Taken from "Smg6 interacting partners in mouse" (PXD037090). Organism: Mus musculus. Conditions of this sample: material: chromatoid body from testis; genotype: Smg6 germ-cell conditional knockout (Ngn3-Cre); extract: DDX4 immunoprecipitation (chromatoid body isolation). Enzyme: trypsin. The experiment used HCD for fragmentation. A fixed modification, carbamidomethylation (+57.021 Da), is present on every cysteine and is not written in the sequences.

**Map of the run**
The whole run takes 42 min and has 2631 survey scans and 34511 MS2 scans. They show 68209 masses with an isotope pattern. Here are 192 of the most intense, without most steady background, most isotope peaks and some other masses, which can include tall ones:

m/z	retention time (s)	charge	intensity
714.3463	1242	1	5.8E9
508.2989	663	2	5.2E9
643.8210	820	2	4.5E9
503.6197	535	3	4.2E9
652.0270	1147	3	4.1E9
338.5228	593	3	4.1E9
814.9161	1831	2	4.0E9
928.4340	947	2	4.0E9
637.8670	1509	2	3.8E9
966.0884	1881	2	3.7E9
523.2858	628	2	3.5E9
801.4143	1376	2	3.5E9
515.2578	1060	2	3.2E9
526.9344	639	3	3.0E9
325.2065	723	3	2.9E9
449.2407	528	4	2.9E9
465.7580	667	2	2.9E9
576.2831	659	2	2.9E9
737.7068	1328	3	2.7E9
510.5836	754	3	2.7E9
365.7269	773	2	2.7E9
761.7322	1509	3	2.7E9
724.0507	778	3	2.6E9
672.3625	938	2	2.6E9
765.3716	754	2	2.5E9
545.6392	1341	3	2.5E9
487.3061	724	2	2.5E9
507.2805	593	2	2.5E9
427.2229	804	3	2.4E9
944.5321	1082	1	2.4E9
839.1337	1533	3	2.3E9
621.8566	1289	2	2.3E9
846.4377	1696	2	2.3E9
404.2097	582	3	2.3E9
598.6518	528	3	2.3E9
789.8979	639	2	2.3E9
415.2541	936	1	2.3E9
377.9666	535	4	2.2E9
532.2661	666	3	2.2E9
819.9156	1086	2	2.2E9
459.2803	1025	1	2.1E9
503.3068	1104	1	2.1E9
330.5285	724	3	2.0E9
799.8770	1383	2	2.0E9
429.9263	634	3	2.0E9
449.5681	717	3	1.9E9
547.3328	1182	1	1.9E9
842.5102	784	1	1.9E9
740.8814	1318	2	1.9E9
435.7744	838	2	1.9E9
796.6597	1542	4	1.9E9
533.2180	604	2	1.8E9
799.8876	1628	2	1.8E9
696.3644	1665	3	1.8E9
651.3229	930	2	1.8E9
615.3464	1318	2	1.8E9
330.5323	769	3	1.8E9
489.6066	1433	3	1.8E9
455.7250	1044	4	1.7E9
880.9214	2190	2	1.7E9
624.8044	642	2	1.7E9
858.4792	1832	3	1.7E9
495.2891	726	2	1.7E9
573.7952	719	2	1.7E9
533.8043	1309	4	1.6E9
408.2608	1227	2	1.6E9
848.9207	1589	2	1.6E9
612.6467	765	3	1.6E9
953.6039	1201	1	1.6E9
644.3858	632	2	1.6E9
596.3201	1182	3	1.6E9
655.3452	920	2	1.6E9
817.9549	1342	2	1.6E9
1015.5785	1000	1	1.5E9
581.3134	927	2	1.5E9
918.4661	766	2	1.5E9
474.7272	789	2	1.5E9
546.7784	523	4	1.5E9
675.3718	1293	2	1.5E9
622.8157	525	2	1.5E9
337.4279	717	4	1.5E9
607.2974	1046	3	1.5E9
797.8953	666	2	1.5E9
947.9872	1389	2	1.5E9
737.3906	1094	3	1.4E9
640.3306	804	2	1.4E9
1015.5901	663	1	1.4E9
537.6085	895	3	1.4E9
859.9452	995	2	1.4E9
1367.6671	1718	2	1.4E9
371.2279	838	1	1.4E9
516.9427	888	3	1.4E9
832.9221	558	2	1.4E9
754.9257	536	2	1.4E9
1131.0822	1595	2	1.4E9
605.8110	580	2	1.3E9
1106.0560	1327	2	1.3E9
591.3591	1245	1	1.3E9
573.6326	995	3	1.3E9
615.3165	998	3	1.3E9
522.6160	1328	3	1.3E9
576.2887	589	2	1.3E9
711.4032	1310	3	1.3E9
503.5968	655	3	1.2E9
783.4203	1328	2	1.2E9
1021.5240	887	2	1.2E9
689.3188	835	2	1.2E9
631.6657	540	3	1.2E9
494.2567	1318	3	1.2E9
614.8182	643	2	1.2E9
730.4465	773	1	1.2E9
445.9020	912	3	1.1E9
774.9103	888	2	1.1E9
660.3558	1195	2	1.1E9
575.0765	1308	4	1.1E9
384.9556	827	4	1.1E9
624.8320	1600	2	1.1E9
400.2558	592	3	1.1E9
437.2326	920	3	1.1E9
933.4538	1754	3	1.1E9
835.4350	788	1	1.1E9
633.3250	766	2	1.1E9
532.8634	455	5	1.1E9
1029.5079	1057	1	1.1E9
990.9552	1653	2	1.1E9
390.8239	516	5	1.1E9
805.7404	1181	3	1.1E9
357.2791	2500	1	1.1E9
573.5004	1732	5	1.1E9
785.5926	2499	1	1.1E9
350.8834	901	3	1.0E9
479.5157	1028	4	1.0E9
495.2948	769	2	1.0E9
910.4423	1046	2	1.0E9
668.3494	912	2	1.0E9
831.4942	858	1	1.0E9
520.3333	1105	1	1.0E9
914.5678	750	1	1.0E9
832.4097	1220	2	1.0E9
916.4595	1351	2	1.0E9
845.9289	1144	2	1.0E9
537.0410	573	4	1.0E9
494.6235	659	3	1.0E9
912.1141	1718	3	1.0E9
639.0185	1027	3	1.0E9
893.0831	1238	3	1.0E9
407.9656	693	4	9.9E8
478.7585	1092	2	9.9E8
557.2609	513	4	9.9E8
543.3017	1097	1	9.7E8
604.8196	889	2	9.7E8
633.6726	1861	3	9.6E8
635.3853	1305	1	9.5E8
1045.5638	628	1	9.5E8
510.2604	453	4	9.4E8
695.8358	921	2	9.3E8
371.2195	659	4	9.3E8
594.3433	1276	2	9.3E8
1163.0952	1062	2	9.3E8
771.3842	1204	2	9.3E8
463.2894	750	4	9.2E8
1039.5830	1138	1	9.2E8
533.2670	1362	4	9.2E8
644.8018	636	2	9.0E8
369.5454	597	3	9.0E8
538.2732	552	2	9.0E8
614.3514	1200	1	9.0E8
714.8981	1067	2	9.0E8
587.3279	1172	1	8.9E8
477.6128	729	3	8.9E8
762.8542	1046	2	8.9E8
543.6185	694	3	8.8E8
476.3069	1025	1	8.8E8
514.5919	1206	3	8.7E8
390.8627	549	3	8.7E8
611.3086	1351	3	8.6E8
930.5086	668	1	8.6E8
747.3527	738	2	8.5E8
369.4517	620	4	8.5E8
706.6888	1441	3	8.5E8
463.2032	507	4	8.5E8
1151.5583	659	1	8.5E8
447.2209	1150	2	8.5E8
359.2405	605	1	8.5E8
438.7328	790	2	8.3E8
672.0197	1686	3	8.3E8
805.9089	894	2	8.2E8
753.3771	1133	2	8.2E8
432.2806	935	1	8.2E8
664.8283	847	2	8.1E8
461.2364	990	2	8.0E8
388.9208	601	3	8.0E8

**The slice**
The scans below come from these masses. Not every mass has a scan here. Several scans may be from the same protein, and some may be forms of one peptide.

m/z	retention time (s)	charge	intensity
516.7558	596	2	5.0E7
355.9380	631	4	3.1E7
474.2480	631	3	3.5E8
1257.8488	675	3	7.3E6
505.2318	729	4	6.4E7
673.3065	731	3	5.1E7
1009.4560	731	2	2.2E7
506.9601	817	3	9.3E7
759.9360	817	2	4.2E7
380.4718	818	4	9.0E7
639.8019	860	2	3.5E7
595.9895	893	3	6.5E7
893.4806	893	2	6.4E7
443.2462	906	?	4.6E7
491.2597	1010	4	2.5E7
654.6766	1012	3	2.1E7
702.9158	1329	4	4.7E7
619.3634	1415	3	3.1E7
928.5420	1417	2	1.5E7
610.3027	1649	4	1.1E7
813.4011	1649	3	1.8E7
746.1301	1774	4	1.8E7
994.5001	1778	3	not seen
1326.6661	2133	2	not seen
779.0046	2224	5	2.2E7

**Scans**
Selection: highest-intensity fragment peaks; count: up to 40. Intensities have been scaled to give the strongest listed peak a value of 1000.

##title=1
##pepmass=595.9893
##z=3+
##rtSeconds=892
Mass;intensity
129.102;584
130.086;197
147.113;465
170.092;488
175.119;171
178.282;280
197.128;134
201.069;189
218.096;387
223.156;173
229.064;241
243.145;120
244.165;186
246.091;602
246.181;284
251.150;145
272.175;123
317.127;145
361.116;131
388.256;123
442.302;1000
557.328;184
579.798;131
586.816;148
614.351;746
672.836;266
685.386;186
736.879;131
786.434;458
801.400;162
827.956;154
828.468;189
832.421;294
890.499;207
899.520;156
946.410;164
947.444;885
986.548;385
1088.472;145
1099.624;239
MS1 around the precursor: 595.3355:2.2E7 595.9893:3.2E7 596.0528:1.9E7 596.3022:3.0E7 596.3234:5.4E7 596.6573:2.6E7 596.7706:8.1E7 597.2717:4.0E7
Peak annotations: 147.11 is y1 | 246.18 is y2 | 442.30 is y4 | 557.33 is y5 | 685.39 is y6 | 786.43 is y7 | 899.52 is y8 | 986.55 is y9 | 1099.62 is y10 | 827.96 is y15²⁺ | 246.09 is b2 | 317.13 is b3 | 672.84 is b12²⁺ | 129.10 is y1-H2O | 130.09 is y1-NH3 | 229.06 is b2-NH3 | 218.10 is a2 | 197.13 is internal-PV | 243.15 is internal-NK
Assignment: MNAQNKLSLTQDPVVK - very strong
Source protein: Heat shock 70 kDa protein 4L (Hspa4l, P48722)
Likely also present: NMDSMPELQK (2+, m/z 596.77): 361.12 is b3 | 388.26 is y3 | 614.35 is y5 | 832.42 is y7 | 947.44 is y8

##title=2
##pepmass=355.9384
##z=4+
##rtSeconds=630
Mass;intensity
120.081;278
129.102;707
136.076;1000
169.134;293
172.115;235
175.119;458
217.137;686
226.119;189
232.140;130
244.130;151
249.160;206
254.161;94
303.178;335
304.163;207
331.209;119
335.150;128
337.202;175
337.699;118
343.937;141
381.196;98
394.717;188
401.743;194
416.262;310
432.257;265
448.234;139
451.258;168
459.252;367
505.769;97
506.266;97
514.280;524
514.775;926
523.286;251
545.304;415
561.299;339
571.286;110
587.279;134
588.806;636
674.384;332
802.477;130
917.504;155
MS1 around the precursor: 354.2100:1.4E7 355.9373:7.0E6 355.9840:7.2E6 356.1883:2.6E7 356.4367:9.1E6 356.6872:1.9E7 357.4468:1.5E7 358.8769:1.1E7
Peak annotations: 175.12 is y1 | 304.16 is y2 | 432.26 is y3 | 561.30 is y4 | 674.38 is y5 | 337.70 is y5²⁺ | 802.48 is y6 | 401.74 is y6²⁺ | 917.50 is y7 | 459.25 is y7²⁺ | 523.29 is y8²⁺ | 588.81 is y9²⁺ | 514.28 is y8-H2O²⁺ | 514.78 is y8-NH3²⁺ | 217.14 is a2 | 244.13 is internal-DK
Assignment: MIMQDKLEKER - very strong
Source protein: Heat shock 70 kDa protein 4L (Hspa4l, P48722) (or a close relative)

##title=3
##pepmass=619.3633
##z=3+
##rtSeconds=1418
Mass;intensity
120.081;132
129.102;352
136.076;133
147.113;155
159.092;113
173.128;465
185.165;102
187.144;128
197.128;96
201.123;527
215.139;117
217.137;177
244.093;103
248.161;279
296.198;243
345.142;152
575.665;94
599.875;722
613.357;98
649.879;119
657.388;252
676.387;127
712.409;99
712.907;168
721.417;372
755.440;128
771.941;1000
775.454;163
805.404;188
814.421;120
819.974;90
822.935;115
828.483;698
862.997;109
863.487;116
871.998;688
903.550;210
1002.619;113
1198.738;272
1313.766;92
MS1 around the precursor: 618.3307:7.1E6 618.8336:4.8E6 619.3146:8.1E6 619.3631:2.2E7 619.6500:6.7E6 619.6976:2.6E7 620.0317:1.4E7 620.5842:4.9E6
Peak annotations: 147.11 is y1 | 248.16 is y2 | 676.39 is y6 | 775.45 is y7 | 903.55 is y8 | 1002.62 is y9 | 1198.74 is y11 | 599.88 is y11²⁺ | 1313.77 is y12 | 657.39 is y12²⁺ | 721.42 is y13²⁺ | 771.94 is y14²⁺ | 828.48 is y15²⁺ | 872.00 is y16²⁺ | 201.12 is b2 | 129.10 is y1-H2O | 712.41 is y13-H2O²⁺ | 712.91 is y13-NH3²⁺ | 819.97 is y15-NH3²⁺ | 863.00 is y16-H2O²⁺ | 863.49 is y16-NH3²⁺ | 296.20 is b3-H2O | 173.13 is a2 | 613.36 is prec-H2O³⁺ | 187.14 is internal-LT-CO | 197.13 is internal-PV | 215.14 is internal-LT | 244.09 is internal-QD | 345.14 is internal-TQD
Assignment: LSLTQDPVVKVSEIVTK - very strong
Source protein: Heat shock 70 kDa protein 4L (Hspa4l, P48722)

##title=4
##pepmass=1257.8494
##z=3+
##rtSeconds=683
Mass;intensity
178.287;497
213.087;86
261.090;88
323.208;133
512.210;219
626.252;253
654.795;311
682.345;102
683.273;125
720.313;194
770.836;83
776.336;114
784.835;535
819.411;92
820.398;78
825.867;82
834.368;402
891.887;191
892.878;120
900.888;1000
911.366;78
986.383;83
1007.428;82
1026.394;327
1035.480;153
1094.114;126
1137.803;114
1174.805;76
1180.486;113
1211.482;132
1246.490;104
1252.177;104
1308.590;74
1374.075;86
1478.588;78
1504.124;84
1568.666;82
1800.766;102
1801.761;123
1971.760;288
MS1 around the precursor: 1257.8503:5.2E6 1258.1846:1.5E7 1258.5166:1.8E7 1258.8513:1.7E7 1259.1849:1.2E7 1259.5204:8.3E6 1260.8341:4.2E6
Peak annotations: 1800.77 is y17 | 900.89 is y17²⁺ | 512.21 is b5 | 626.25 is b6 | 683.27 is b7 | 911.37 is b9 | 1026.39 is b10 | 1211.48 is b12 | 1971.76 is b20 | 986.38 is b20²⁺ | 891.89 is y17-H2O²⁺ | 1252.18 is prec-NH3³⁺ | 213.09 is internal-PD | 261.09 is internal-EM | 323.21 is internal-PPK | 1801.76 is y17 iso1
Assignment: TGSEHNGPMDGQSGSETSPDPPKGSSQHTDSGEMEVD - weak
Source protein: Heat shock 70 kDa protein 4L (Hspa4l, P48722), if the peptide is right

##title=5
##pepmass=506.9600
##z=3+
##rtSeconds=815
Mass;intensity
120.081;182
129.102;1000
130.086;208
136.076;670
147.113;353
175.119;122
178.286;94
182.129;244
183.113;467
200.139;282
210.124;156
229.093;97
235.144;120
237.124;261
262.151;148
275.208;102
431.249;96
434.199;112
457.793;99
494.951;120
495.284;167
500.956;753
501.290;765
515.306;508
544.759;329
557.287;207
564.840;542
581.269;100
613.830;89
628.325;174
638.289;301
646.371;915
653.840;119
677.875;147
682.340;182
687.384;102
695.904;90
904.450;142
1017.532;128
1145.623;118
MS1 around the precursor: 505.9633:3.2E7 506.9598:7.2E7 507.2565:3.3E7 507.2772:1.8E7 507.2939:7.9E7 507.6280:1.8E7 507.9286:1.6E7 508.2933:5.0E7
Peak annotations: 147.11 is y1 | 275.21 is y2 | 457.79 is y7²⁺ | 515.31 is y8²⁺ | 564.84 is y9²⁺ | 646.37 is y10²⁺ | 431.25 is y10³⁺ | 695.90 is y11²⁺ | 129.10 is y1-H2O | 130.09 is y1-NH3 | 210.12 is b2-H2O | 557.29 is b9-H2O²⁺ | 613.83 is b10-H2O²⁺ | 677.88 is b11-H2O²⁺ | 200.14 is a2 | 500.96 is prec-H2O³⁺ | 136.08 is Y immonium | 501.29 is prec-H2O³⁺ iso1
Assignment: QVYVDRLQELKK - very strong
Source protein: Heat shock 70 kDa protein 4L (Hspa4l, P48722)
Likely also present: GGNFGFGDSR (2+, m/z 507.23): 175.12 is y1 | 229.09 is b3 | 262.15 is y2 | 434.20 is y4 | 581.27 is y5 | 638.29 is y6

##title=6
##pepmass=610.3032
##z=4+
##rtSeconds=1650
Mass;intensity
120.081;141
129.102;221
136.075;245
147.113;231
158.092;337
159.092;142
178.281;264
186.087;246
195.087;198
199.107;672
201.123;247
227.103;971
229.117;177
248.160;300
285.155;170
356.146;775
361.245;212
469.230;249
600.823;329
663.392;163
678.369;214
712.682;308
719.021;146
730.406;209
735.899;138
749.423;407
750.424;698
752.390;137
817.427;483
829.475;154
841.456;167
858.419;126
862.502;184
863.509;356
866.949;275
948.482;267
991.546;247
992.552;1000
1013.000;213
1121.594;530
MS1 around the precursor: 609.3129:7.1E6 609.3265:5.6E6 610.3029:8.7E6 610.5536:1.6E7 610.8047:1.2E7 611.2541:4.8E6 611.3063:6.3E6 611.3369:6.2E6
Peak annotations: 147.11 is y1 | 678.37 is y11²⁺ | 866.95 is y14²⁺ | 948.48 is y15²⁺ | 1013.00 is y16²⁺ | 186.09 is b2 | 285.16 is b3 | 129.10 is y1-H2O | 158.09 is a2 | 120.08 is F immonium | 136.08 is Y immonium
Assignment: NAVEEYVYDFRDKLGTVYEK - strong
Source protein: Heat shock 70 kDa protein 4L (Hspa4l, P48722)

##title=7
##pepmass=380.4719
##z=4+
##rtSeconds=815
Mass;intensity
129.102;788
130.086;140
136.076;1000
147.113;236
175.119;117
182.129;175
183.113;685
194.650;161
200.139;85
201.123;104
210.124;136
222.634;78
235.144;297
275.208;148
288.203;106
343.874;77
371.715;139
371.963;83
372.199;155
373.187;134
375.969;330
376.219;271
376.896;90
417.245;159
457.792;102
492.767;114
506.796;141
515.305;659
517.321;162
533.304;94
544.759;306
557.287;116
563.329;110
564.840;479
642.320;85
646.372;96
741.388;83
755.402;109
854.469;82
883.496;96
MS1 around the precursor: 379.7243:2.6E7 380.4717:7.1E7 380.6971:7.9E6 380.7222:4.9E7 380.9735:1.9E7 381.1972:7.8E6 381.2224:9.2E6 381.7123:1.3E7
Same neutral mass as scan 5, at another charge and at about the same time. The peaks in common include that scan's y1, y2, y7²⁺, y8²⁺, y9²⁺ and y10²⁺.
Peak annotations: 147.11 is y1 | 275.21 is y2 | 194.65 is y3²⁺ | 457.79 is y7²⁺ | 515.31 is y8²⁺ | 343.87 is y8³⁺ | 564.84 is y9²⁺ | 376.90 is y9³⁺ | 646.37 is y10²⁺ | 129.10 is y1-H2O | 130.09 is y1-NH3 | 506.80 is y8-NH3²⁺ | 210.12 is b2-H2O | 373.19 is b3-H2O | 372.20 is b6-H2O²⁺ | 492.77 is b8-H2O²⁺ | 557.29 is b9-H2O²⁺ | 200.14 is a2 | 375.97 is prec-H2O⁴⁺ | 376.22 is prec-NH3⁴⁺ | 136.08 is Y immonium
Assignment: QVYVDRLQELKK - very strong
Source protein: Heat shock 70 kDa protein 4L (Hspa4l, P48722)

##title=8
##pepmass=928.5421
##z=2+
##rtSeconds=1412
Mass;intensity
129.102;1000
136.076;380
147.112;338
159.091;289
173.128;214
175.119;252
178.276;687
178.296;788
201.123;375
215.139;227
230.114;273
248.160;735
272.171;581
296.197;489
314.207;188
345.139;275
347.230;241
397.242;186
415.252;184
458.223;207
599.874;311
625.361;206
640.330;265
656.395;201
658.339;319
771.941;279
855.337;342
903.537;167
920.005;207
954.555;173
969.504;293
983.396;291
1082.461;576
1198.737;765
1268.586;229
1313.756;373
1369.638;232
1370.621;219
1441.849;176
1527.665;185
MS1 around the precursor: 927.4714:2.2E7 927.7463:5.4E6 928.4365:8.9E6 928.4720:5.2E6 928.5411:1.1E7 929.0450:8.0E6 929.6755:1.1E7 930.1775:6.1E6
The same neutral mass as scan 3, at another charge and at about the same time. Recurring here: scan 3's b2, y1, y2, y8, y11, y11²⁺, y12 and y14²⁺.
Peak annotations: 147.11 is y1 | 248.16 is y2 | 347.23 is y3 | 903.54 is y8 | 1198.74 is y11 | 599.87 is y11²⁺ | 1313.76 is y12 | 771.94 is y14²⁺ | 201.12 is b2 | 314.21 is b3 | 415.25 is b4 | 658.34 is b6 | 129.10 is y1-H2O | 296.20 is b3-H2O | 397.24 is b4-H2O | 640.33 is b6-H2O | 625.36 is b12-H2O²⁺ | 173.13 is a2 | 215.14 is internal-LT | 230.11 is internal-TQ | 345.14 is internal-TQD | 458.22 is internal-LTQD
Assignment: LSLTQDPVVKVSEIVTK - very strong
Source protein: Heat shock 70 kDa protein 4L (Hspa4l, P48722)

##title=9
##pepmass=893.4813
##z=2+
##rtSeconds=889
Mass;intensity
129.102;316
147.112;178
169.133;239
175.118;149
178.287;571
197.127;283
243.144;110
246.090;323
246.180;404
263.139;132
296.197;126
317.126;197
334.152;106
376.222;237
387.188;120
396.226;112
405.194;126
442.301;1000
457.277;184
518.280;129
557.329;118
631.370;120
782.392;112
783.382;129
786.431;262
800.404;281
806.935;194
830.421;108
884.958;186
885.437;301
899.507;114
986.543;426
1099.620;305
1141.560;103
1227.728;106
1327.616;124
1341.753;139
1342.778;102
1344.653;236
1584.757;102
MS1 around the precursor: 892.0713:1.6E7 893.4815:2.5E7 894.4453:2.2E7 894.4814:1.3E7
Same neutral mass as scan 1, in a different charge state and at about the same time. The peaks in common include that scan's y1, y2, y4, y5, y7, y8, y9 and y10.
Peak annotations: 147.11 is y1 | 246.18 is y2 | 442.30 is y4 | 557.33 is y5 | 786.43 is y7 | 899.51 is y8 | 986.54 is y9 | 1099.62 is y10 | 1227.73 is y11 | 1341.75 is y12 | 246.09 is b2 | 317.13 is b3 | 800.40 is b7 | 1344.65 is b12 | 129.10 is y1-H2O | 782.39 is b7-H2O | 783.38 is b7-NH3 | 1327.62 is b12-NH3 | 884.96 is prec-NH3²⁺ | 169.13 is internal-PV-CO | 197.13 is internal-PV | 243.14 is internal-NK | 296.20 is internal-PVV
Assignment: MNAQNKLSLTQDPVVK - very strong
Source protein: Heat shock 70 kDa protein 4L (Hspa4l, P48722)

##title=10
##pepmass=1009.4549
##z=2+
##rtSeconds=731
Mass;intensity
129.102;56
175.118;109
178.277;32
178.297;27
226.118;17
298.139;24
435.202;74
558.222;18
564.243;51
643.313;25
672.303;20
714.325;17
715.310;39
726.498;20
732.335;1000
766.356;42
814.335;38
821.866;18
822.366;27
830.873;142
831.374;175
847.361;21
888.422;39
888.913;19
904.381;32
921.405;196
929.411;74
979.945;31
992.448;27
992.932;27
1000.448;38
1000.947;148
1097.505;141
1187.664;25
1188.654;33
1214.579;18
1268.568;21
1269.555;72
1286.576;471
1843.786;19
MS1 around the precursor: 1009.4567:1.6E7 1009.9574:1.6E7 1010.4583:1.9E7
Peak annotations: 175.12 is y1 | 435.20 is y3 | 564.24 is y4 | 732.34 is y6 | 847.36 is y7 | 1097.51 is y9 | 766.36 is y12²⁺ | 830.87 is y13²⁺ | 643.31 is b5 | 921.41 is b7 | 1286.58 is b10 | 1843.79 is b15 | 714.33 is y6-H2O | 715.31 is y6-NH3 | 821.87 is y13-H2O²⁺ | 822.37 is y13-NH3²⁺ | 226.12 is b2-NH3 | 904.38 is b7-NH3 | 1268.57 is b10-H2O | 1269.56 is b10-NH3 | 1000.45 is prec-H2O²⁺ | 1000.95 is prec-NH3²⁺ | 298.14 is internal-PAE | 558.22 is internal-PAEME | 831.37 is y13²⁺ iso1
Assignment: NKDERYDHLDPAEMER - very strong
Source protein: Heat shock 70 kDa protein 4L (Hspa4l, P48722)

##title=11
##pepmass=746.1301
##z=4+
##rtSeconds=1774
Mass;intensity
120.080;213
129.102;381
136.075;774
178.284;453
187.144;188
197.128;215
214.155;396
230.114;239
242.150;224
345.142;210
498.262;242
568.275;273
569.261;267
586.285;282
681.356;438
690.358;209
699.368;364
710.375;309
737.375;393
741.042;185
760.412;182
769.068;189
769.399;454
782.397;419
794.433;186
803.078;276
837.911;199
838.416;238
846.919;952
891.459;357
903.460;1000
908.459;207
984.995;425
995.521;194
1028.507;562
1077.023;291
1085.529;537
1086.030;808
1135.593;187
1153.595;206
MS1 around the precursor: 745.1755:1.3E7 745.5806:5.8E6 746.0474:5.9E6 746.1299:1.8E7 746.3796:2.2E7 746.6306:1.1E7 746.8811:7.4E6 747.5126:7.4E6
Peak annotations: 760.41 is y6 | 891.46 is y7 | 1135.59 is y9 | 782.40 is y13²⁺ | 846.92 is y14²⁺ | 903.46 is y15²⁺ | 985.00 is y16²⁺ | 1028.51 is y17²⁺ | 1085.53 is y18²⁺ | 242.15 is b2 | 586.29 is b5 | 699.37 is b6 | 129.10 is y1-H2O | 837.91 is y14-H2O²⁺ | 1077.02 is y18-NH3²⁺ | 568.28 is b5-H2O | 569.26 is b5-NH3 | 681.36 is b6-H2O | 794.43 is b7-H2O | 995.52 is b9-H2O | 214.16 is a2 | 230.11 is internal-TQ | 345.14 is internal-TQD | 136.08 is Y immonium | 838.42 is y14-H2O²⁺ iso1 | 1086.03 is y18²⁺ iso1
Assignment: QLTQDLLNSYIENEGKMIMQDKLEK - very strong
Source protein: Heat shock 70 kDa protein 4L (Hspa4l, P48722)

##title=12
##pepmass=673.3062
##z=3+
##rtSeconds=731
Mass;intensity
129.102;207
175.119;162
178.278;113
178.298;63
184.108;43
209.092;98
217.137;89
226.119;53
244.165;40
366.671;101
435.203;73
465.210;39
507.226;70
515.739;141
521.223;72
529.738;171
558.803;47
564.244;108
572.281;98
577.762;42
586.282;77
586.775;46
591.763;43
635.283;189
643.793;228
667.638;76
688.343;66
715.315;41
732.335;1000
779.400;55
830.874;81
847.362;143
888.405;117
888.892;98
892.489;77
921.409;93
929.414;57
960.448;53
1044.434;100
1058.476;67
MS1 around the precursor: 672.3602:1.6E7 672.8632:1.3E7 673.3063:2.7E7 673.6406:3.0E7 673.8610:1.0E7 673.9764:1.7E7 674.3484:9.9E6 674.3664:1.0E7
The same neutral mass as scan 10, at another charge and at about the same time. Shared peaks include scan 10's b7, y1, y3, y4, y6, y7 and y13²⁺.
Peak annotations: 175.12 is y1 | 435.20 is y3 | 564.24 is y4 | 635.28 is y5 | 732.34 is y6 | 366.67 is y6²⁺ | 847.36 is y7 | 960.45 is y8 | 830.87 is y13²⁺ | 921.41 is b7 | 1058.48 is b8 | 529.74 is b8²⁺ | 586.28 is b9²⁺ | 643.79 is b10²⁺ | 715.32 is y6-NH3 | 226.12 is b2-NH3 | 521.22 is b8-NH3²⁺ | 577.76 is b9-NH3²⁺ | 667.64 is prec-NH3³⁺
Assignment: NKDERYDHLDPAEMER - very strong
Source protein: Heat shock 70 kDa protein 4L (Hspa4l, P48722)

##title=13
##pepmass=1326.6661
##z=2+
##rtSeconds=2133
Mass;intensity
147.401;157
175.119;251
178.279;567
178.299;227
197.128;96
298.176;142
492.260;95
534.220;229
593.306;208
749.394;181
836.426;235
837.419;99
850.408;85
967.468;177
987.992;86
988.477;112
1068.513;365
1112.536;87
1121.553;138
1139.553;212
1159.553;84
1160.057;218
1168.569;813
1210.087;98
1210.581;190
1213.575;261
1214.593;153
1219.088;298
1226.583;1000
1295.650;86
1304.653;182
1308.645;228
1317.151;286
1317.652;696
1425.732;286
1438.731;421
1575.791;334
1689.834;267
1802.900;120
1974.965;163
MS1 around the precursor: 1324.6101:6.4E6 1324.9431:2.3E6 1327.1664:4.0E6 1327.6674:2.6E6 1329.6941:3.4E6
Peak annotations: 175.12 is y1 | 967.47 is y9 | 1068.51 is y10 | 1139.55 is y11 | 1226.58 is y12 | 1438.73 is y14 | 1575.79 is y15 | 1689.83 is y16 | 1802.90 is y17 | 1974.97 is y19 | 987.99 is y19²⁺ | 1168.57 is y22²⁺ | 1219.09 is y23²⁺ | 1213.58 is b11 | 1425.73 is b13 | 988.48 is b19²⁺ | 1121.55 is y11-H2O | 836.43 is y16-H2O²⁺ | 1159.55 is y22-H2O²⁺ | 1160.06 is y22-NH3²⁺ | 1210.09 is y23-H2O²⁺ | 1210.58 is y23-NH3²⁺ | 197.13 is b2-H2O | 298.18 is b3-H2O | 1308.65 is b12-H2O | 1317.15 is prec-H2O²⁺ | 1317.65 is prec-NH3²⁺
Assignment: LTTPTYGDLNHLVSATM(ox)SGVTTSLR as its M+1 isotope - strong
Source protein: Tubulin beta-6 chain (Tubb6, Q922F4)

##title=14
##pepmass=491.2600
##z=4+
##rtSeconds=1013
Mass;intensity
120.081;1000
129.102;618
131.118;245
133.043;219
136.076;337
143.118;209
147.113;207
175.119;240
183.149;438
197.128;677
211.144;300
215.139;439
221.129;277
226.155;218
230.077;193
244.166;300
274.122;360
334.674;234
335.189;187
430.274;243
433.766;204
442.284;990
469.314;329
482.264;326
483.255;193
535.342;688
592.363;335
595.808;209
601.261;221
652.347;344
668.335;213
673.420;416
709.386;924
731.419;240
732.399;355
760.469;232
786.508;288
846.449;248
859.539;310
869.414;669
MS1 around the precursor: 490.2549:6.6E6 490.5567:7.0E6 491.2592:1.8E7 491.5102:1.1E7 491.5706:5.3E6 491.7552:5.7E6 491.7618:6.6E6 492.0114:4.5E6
Peak annotations: 147.11 is y1 | 244.17 is y2 | 469.31 is y4 | 760.47 is y6 | 859.54 is y7 | 430.27 is y7²⁺ | 535.34 is y9²⁺ | 592.36 is y10²⁺ | 129.10 is y1-H2O | 226.16 is y2-H2O | 601.26 is b5-H2O | 215.14 is a2 | 120.08 is F immonium | 133.04 is C(cam) immonium | 136.08 is Y immonium
Assignment: ELDNFCNPIVYKPKPK - strong
Source protein: Heat shock 70 kDa protein 4L (Hspa4l, P48722)

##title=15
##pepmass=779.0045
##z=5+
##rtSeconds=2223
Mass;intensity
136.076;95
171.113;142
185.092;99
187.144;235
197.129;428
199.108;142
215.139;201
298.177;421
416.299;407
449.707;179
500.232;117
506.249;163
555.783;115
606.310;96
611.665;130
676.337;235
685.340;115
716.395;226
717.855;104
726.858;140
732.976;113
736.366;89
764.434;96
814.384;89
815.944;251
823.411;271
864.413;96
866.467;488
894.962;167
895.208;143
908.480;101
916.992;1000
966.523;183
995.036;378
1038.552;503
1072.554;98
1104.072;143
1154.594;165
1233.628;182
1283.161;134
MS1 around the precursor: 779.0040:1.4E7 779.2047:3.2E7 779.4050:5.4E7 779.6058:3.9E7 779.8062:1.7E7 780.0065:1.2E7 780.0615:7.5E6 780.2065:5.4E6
Peak annotations: 716.40 is y6 | 815.94 is y14²⁺ | 866.47 is y15²⁺ | 916.99 is y16²⁺ | 611.67 is y16³⁺ | 966.52 is y17²⁺ | 995.04 is y18²⁺ | 1038.55 is y19²⁺ | 1104.07 is y20²⁺ | 1154.59 is y21²⁺ | 1233.63 is y23²⁺ | 1283.16 is y24²⁺ | 215.14 is b2 | 908.48 is y16-NH3²⁺ | 197.13 is b2-H2O | 187.14 is a2 | 136.08 is Y immonium
Assignment: LTTPTYGDLNHLVSATMSGVTTSLRFP(ox)GQLNADLRK - strong
Source protein: Tubulin beta-6 chain (Tubb6, Q922F4)

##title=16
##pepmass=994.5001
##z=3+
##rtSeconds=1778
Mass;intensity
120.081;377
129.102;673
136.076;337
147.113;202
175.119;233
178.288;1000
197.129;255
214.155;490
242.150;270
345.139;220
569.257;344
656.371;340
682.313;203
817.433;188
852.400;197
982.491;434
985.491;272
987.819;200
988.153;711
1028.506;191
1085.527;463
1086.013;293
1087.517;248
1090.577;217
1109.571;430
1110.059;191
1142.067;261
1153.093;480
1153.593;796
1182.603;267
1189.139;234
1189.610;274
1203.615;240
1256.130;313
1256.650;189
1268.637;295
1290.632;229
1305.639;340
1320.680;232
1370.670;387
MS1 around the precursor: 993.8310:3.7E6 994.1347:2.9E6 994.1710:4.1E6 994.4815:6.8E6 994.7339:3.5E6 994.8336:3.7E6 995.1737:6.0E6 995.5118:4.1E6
Same neutral mass as scan 11, in a different charge state and at about the same time. Shared peaks include scan 11's b2, y17²⁺ and y18²⁺.
Peak annotations: 147.11 is y1 | 1028.51 is y17²⁺ | 1085.53 is y18²⁺ | 1142.07 is y19²⁺ | 1256.13 is y21²⁺ | 1370.67 is y23²⁺ | 242.15 is b2 | 129.10 is y1-H2O | 1189.61 is y20-H2O²⁺ | 569.26 is b5-NH3 | 214.16 is a2 | 345.14 is internal-TQD | 136.08 is Y immonium
Assignment: QLTQDLLNSYIENEGKMIMQDKLEK - strong
Source protein: Heat shock 70 kDa protein 4L (Hspa4l, P48722)

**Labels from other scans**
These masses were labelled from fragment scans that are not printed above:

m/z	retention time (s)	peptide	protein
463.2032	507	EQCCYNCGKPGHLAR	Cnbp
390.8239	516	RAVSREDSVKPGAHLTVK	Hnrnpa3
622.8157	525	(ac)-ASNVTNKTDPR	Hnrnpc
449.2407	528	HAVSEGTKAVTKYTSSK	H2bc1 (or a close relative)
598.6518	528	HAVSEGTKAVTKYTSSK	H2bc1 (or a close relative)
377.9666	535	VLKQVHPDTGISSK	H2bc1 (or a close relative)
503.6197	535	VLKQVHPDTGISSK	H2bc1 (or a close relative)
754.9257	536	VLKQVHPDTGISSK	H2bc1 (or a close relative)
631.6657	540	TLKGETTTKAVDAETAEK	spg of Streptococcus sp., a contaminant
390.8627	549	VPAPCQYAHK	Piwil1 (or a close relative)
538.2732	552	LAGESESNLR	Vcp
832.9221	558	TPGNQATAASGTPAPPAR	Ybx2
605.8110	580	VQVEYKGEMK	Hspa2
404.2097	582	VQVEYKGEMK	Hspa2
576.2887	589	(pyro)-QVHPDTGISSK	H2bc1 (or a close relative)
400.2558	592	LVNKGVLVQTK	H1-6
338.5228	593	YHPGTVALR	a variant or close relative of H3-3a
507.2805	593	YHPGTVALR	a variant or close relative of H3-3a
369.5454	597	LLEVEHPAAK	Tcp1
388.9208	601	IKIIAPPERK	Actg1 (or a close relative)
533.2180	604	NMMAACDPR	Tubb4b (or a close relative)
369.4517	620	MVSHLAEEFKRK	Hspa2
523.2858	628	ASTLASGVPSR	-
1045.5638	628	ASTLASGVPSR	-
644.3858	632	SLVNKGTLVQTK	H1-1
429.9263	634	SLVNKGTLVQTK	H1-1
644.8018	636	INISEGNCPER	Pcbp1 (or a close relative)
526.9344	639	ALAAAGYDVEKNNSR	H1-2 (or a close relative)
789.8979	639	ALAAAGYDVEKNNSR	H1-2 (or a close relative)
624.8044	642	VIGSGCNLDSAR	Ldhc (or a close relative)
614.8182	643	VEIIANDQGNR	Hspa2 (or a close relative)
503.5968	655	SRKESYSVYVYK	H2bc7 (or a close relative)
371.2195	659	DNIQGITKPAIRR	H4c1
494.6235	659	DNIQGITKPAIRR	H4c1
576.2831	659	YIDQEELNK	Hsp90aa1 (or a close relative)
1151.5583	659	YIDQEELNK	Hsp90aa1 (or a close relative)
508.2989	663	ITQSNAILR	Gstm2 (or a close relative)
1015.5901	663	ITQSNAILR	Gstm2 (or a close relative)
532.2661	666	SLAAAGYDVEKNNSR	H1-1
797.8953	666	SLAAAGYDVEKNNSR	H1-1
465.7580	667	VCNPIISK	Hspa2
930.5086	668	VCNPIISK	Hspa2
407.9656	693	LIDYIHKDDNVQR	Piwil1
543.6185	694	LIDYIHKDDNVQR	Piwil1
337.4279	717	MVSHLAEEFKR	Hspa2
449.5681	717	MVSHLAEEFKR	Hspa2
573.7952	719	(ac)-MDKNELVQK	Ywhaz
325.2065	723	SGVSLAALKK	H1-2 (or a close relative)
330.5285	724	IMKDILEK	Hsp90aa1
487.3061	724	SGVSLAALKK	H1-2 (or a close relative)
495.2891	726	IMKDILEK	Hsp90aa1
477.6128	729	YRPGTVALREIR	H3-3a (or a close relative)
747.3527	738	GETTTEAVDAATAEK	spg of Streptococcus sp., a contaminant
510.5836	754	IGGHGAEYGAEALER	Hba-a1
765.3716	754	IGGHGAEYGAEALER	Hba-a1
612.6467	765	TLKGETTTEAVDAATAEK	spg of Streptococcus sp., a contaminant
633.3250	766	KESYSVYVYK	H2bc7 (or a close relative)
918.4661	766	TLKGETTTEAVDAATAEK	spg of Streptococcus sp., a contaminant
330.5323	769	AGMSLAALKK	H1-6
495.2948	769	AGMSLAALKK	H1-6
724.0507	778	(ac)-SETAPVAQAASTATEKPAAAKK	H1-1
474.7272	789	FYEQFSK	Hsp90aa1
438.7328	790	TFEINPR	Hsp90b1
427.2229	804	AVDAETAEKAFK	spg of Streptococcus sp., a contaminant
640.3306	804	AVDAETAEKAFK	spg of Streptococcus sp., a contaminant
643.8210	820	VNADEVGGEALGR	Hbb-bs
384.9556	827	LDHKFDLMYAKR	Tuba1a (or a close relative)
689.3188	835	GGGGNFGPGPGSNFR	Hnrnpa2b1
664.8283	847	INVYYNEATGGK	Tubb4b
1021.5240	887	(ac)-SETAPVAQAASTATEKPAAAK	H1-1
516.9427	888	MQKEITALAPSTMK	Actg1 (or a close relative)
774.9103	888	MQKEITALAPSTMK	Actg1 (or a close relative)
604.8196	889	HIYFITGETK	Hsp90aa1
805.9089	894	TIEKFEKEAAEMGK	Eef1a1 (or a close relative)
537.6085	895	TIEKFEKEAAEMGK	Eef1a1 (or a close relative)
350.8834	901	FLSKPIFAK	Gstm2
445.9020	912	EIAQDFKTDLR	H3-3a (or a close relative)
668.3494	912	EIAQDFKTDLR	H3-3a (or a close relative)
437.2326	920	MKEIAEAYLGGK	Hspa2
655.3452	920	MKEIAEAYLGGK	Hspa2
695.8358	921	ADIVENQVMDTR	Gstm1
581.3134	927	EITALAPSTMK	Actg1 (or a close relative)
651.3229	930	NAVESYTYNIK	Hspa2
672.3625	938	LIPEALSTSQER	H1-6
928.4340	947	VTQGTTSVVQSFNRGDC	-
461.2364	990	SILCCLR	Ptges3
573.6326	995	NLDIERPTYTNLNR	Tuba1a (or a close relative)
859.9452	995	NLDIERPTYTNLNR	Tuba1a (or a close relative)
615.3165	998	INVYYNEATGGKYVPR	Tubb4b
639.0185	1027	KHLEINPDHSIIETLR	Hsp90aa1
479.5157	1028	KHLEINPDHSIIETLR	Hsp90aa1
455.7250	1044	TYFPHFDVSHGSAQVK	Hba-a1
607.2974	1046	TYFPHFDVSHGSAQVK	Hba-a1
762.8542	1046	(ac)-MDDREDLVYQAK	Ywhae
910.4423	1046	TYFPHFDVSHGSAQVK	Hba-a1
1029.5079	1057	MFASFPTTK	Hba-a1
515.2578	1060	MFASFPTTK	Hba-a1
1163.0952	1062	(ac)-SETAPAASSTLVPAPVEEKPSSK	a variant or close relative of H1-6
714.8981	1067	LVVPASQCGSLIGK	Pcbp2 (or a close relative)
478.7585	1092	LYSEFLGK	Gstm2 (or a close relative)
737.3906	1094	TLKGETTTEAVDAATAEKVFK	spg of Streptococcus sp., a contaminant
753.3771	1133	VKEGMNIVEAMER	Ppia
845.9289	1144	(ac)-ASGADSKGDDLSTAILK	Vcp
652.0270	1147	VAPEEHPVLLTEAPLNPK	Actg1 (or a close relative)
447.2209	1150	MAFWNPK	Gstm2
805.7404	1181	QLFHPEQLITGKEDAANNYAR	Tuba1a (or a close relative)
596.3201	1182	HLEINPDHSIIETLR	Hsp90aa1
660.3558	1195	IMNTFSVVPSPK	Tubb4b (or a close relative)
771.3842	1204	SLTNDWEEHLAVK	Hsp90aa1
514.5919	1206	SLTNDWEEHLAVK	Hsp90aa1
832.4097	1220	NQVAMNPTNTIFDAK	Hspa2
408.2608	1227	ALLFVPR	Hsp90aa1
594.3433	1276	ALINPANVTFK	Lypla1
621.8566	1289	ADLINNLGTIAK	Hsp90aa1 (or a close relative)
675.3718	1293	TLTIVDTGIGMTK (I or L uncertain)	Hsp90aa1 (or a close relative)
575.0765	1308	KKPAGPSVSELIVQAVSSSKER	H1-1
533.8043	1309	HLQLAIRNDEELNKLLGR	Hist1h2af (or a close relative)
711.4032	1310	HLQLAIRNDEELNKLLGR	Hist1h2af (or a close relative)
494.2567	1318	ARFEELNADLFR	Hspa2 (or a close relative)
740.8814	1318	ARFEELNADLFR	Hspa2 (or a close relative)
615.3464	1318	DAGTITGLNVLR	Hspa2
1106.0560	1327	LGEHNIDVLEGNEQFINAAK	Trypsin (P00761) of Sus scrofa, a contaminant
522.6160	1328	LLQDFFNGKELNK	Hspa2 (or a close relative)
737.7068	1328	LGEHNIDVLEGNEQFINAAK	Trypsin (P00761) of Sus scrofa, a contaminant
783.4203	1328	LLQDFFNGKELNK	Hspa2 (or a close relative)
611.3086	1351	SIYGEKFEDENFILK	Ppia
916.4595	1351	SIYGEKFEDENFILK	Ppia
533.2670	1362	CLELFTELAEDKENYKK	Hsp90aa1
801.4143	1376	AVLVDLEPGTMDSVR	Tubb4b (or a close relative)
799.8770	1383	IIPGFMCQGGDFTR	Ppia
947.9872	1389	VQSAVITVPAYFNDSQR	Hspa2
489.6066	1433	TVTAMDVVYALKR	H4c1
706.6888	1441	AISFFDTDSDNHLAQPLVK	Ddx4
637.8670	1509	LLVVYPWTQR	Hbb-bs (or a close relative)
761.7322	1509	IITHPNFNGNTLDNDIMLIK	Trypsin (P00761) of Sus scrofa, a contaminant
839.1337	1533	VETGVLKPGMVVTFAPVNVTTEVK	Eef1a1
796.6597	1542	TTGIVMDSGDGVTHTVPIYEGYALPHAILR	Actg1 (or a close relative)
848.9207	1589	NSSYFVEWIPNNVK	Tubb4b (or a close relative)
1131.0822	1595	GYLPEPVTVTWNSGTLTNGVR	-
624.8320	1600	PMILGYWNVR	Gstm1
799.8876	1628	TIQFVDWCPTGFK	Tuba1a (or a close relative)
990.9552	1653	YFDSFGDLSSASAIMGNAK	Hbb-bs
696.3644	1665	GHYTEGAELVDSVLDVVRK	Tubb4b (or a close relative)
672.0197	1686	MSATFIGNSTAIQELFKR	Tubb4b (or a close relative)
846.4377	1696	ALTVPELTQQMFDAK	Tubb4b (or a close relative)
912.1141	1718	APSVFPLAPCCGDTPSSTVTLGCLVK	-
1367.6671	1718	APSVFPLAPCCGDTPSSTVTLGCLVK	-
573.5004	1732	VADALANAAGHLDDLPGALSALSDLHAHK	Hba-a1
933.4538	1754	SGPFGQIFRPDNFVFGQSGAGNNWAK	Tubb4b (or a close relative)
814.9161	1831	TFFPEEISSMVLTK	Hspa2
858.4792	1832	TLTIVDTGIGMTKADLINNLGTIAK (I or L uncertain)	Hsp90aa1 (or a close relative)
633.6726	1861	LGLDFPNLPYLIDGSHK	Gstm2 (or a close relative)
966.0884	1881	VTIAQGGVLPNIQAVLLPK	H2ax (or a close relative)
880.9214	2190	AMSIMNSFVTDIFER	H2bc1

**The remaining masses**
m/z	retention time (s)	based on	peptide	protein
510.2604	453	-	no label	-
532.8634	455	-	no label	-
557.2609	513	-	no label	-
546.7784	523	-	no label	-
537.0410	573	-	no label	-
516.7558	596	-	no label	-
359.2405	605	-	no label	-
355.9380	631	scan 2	MIMQDKLEKER	Hspa4l (or a close relative)
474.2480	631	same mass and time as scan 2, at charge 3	MIMQDKLEKER	Hspa4l (or a close relative)
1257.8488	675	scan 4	TGSEHNGPMDGQSGSETSPDPPKGSSQHTDSGEMEVD (uncertain)	Hspa4l, if the peptide is right
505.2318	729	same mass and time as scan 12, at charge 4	NKDERYDHLDPAEMER	Hspa4l
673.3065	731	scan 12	NKDERYDHLDPAEMER	Hspa4l
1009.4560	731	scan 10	NKDERYDHLDPAEMER	Hspa4l
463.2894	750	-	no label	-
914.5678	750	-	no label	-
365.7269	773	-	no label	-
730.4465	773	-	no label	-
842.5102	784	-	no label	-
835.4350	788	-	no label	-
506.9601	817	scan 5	QVYVDRLQELKK	Hspa4l
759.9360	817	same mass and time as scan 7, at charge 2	QVYVDRLQELKK	Hspa4l
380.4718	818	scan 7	QVYVDRLQELKK	Hspa4l
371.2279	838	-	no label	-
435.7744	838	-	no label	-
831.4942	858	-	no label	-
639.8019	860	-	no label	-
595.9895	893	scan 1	MNAQNKLSLTQDPVVK	Hspa4l
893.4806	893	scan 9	MNAQNKLSLTQDPVVK	Hspa4l
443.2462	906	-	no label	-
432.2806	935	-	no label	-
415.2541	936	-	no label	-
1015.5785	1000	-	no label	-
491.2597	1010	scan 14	ELDNFCNPIVYKPKPK	Hspa4l
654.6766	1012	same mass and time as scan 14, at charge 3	ELDNFCNPIVYKPKPK	Hspa4l
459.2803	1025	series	likely a PEG-type polymer or detergent, one of a series 44.026 Da apart in neutral mass	-
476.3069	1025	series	likely a PEG-type polymer or detergent, one of a series 44.026 Da apart in neutral mass	-
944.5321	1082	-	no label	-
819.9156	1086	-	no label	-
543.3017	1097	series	likely a PEG-type polymer or detergent, one of a series 44.026 Da apart in neutral mass	-
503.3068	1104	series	likely a PEG-type polymer or detergent, one of a series 44.026 Da apart in neutral mass	-
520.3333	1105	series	likely a PEG-type polymer or detergent, one of a series 44.026 Da apart in neutral mass	-
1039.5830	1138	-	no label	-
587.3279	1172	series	likely a PEG-type polymer or detergent, one of a series 44.026 Da apart in neutral mass	-
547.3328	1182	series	likely a PEG-type polymer or detergent, one of a series 44.026 Da apart in neutral mass	-
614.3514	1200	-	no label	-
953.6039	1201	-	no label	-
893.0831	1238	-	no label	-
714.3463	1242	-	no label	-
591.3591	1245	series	likely a PEG-type polymer or detergent, one of a series 44.026 Da apart in neutral mass	-
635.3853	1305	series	likely a PEG-type polymer or detergent, one of a series 44.026 Da apart in neutral mass	-
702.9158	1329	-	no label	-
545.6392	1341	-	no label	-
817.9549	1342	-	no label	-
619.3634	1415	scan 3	LSLTQDPVVKVSEIVTK	Hspa4l
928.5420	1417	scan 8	LSLTQDPVVKVSEIVTK	Hspa4l
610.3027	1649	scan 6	NAVEEYVYDFRDKLGTVYEK	Hspa4l
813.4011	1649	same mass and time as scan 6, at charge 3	NAVEEYVYDFRDKLGTVYEK	Hspa4l
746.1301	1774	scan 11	QLTQDLLNSYIENEGKMIMQDKLEK	Hspa4l
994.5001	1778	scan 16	QLTQDLLNSYIENEGKMIMQDKLEK	Hspa4l
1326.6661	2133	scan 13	LTTPTYGDLNHLVSATM(ox)SGVTTSLR as its M+1 isotope	Tubb6
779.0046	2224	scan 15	LTTPTYGDLNHLVSATMSGVTTSLRFP(ox)GQLNADLRK	Tubb6
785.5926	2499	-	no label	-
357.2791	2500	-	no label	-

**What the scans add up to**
- Scans 1, 2, 3, 5, 6, 7, 8, 9, 10, 11, 12, 14 and 16: 8 peptides of Heat shock 70 kDa protein 4L (Hspa4l, P48722). These scans cover residues 591-617, 622-641, 672-683, 721-736, 752-774 and 777-792 of its 838 residues. 1 of the peptides could also come from a close relative. Scan 4 may belong here too.
- Scans 13 and 15: 2 peptides of Tubulin beta-6 chain (Tubb6, Q922F4). These scans cover residues 217-252 of its 447 residues.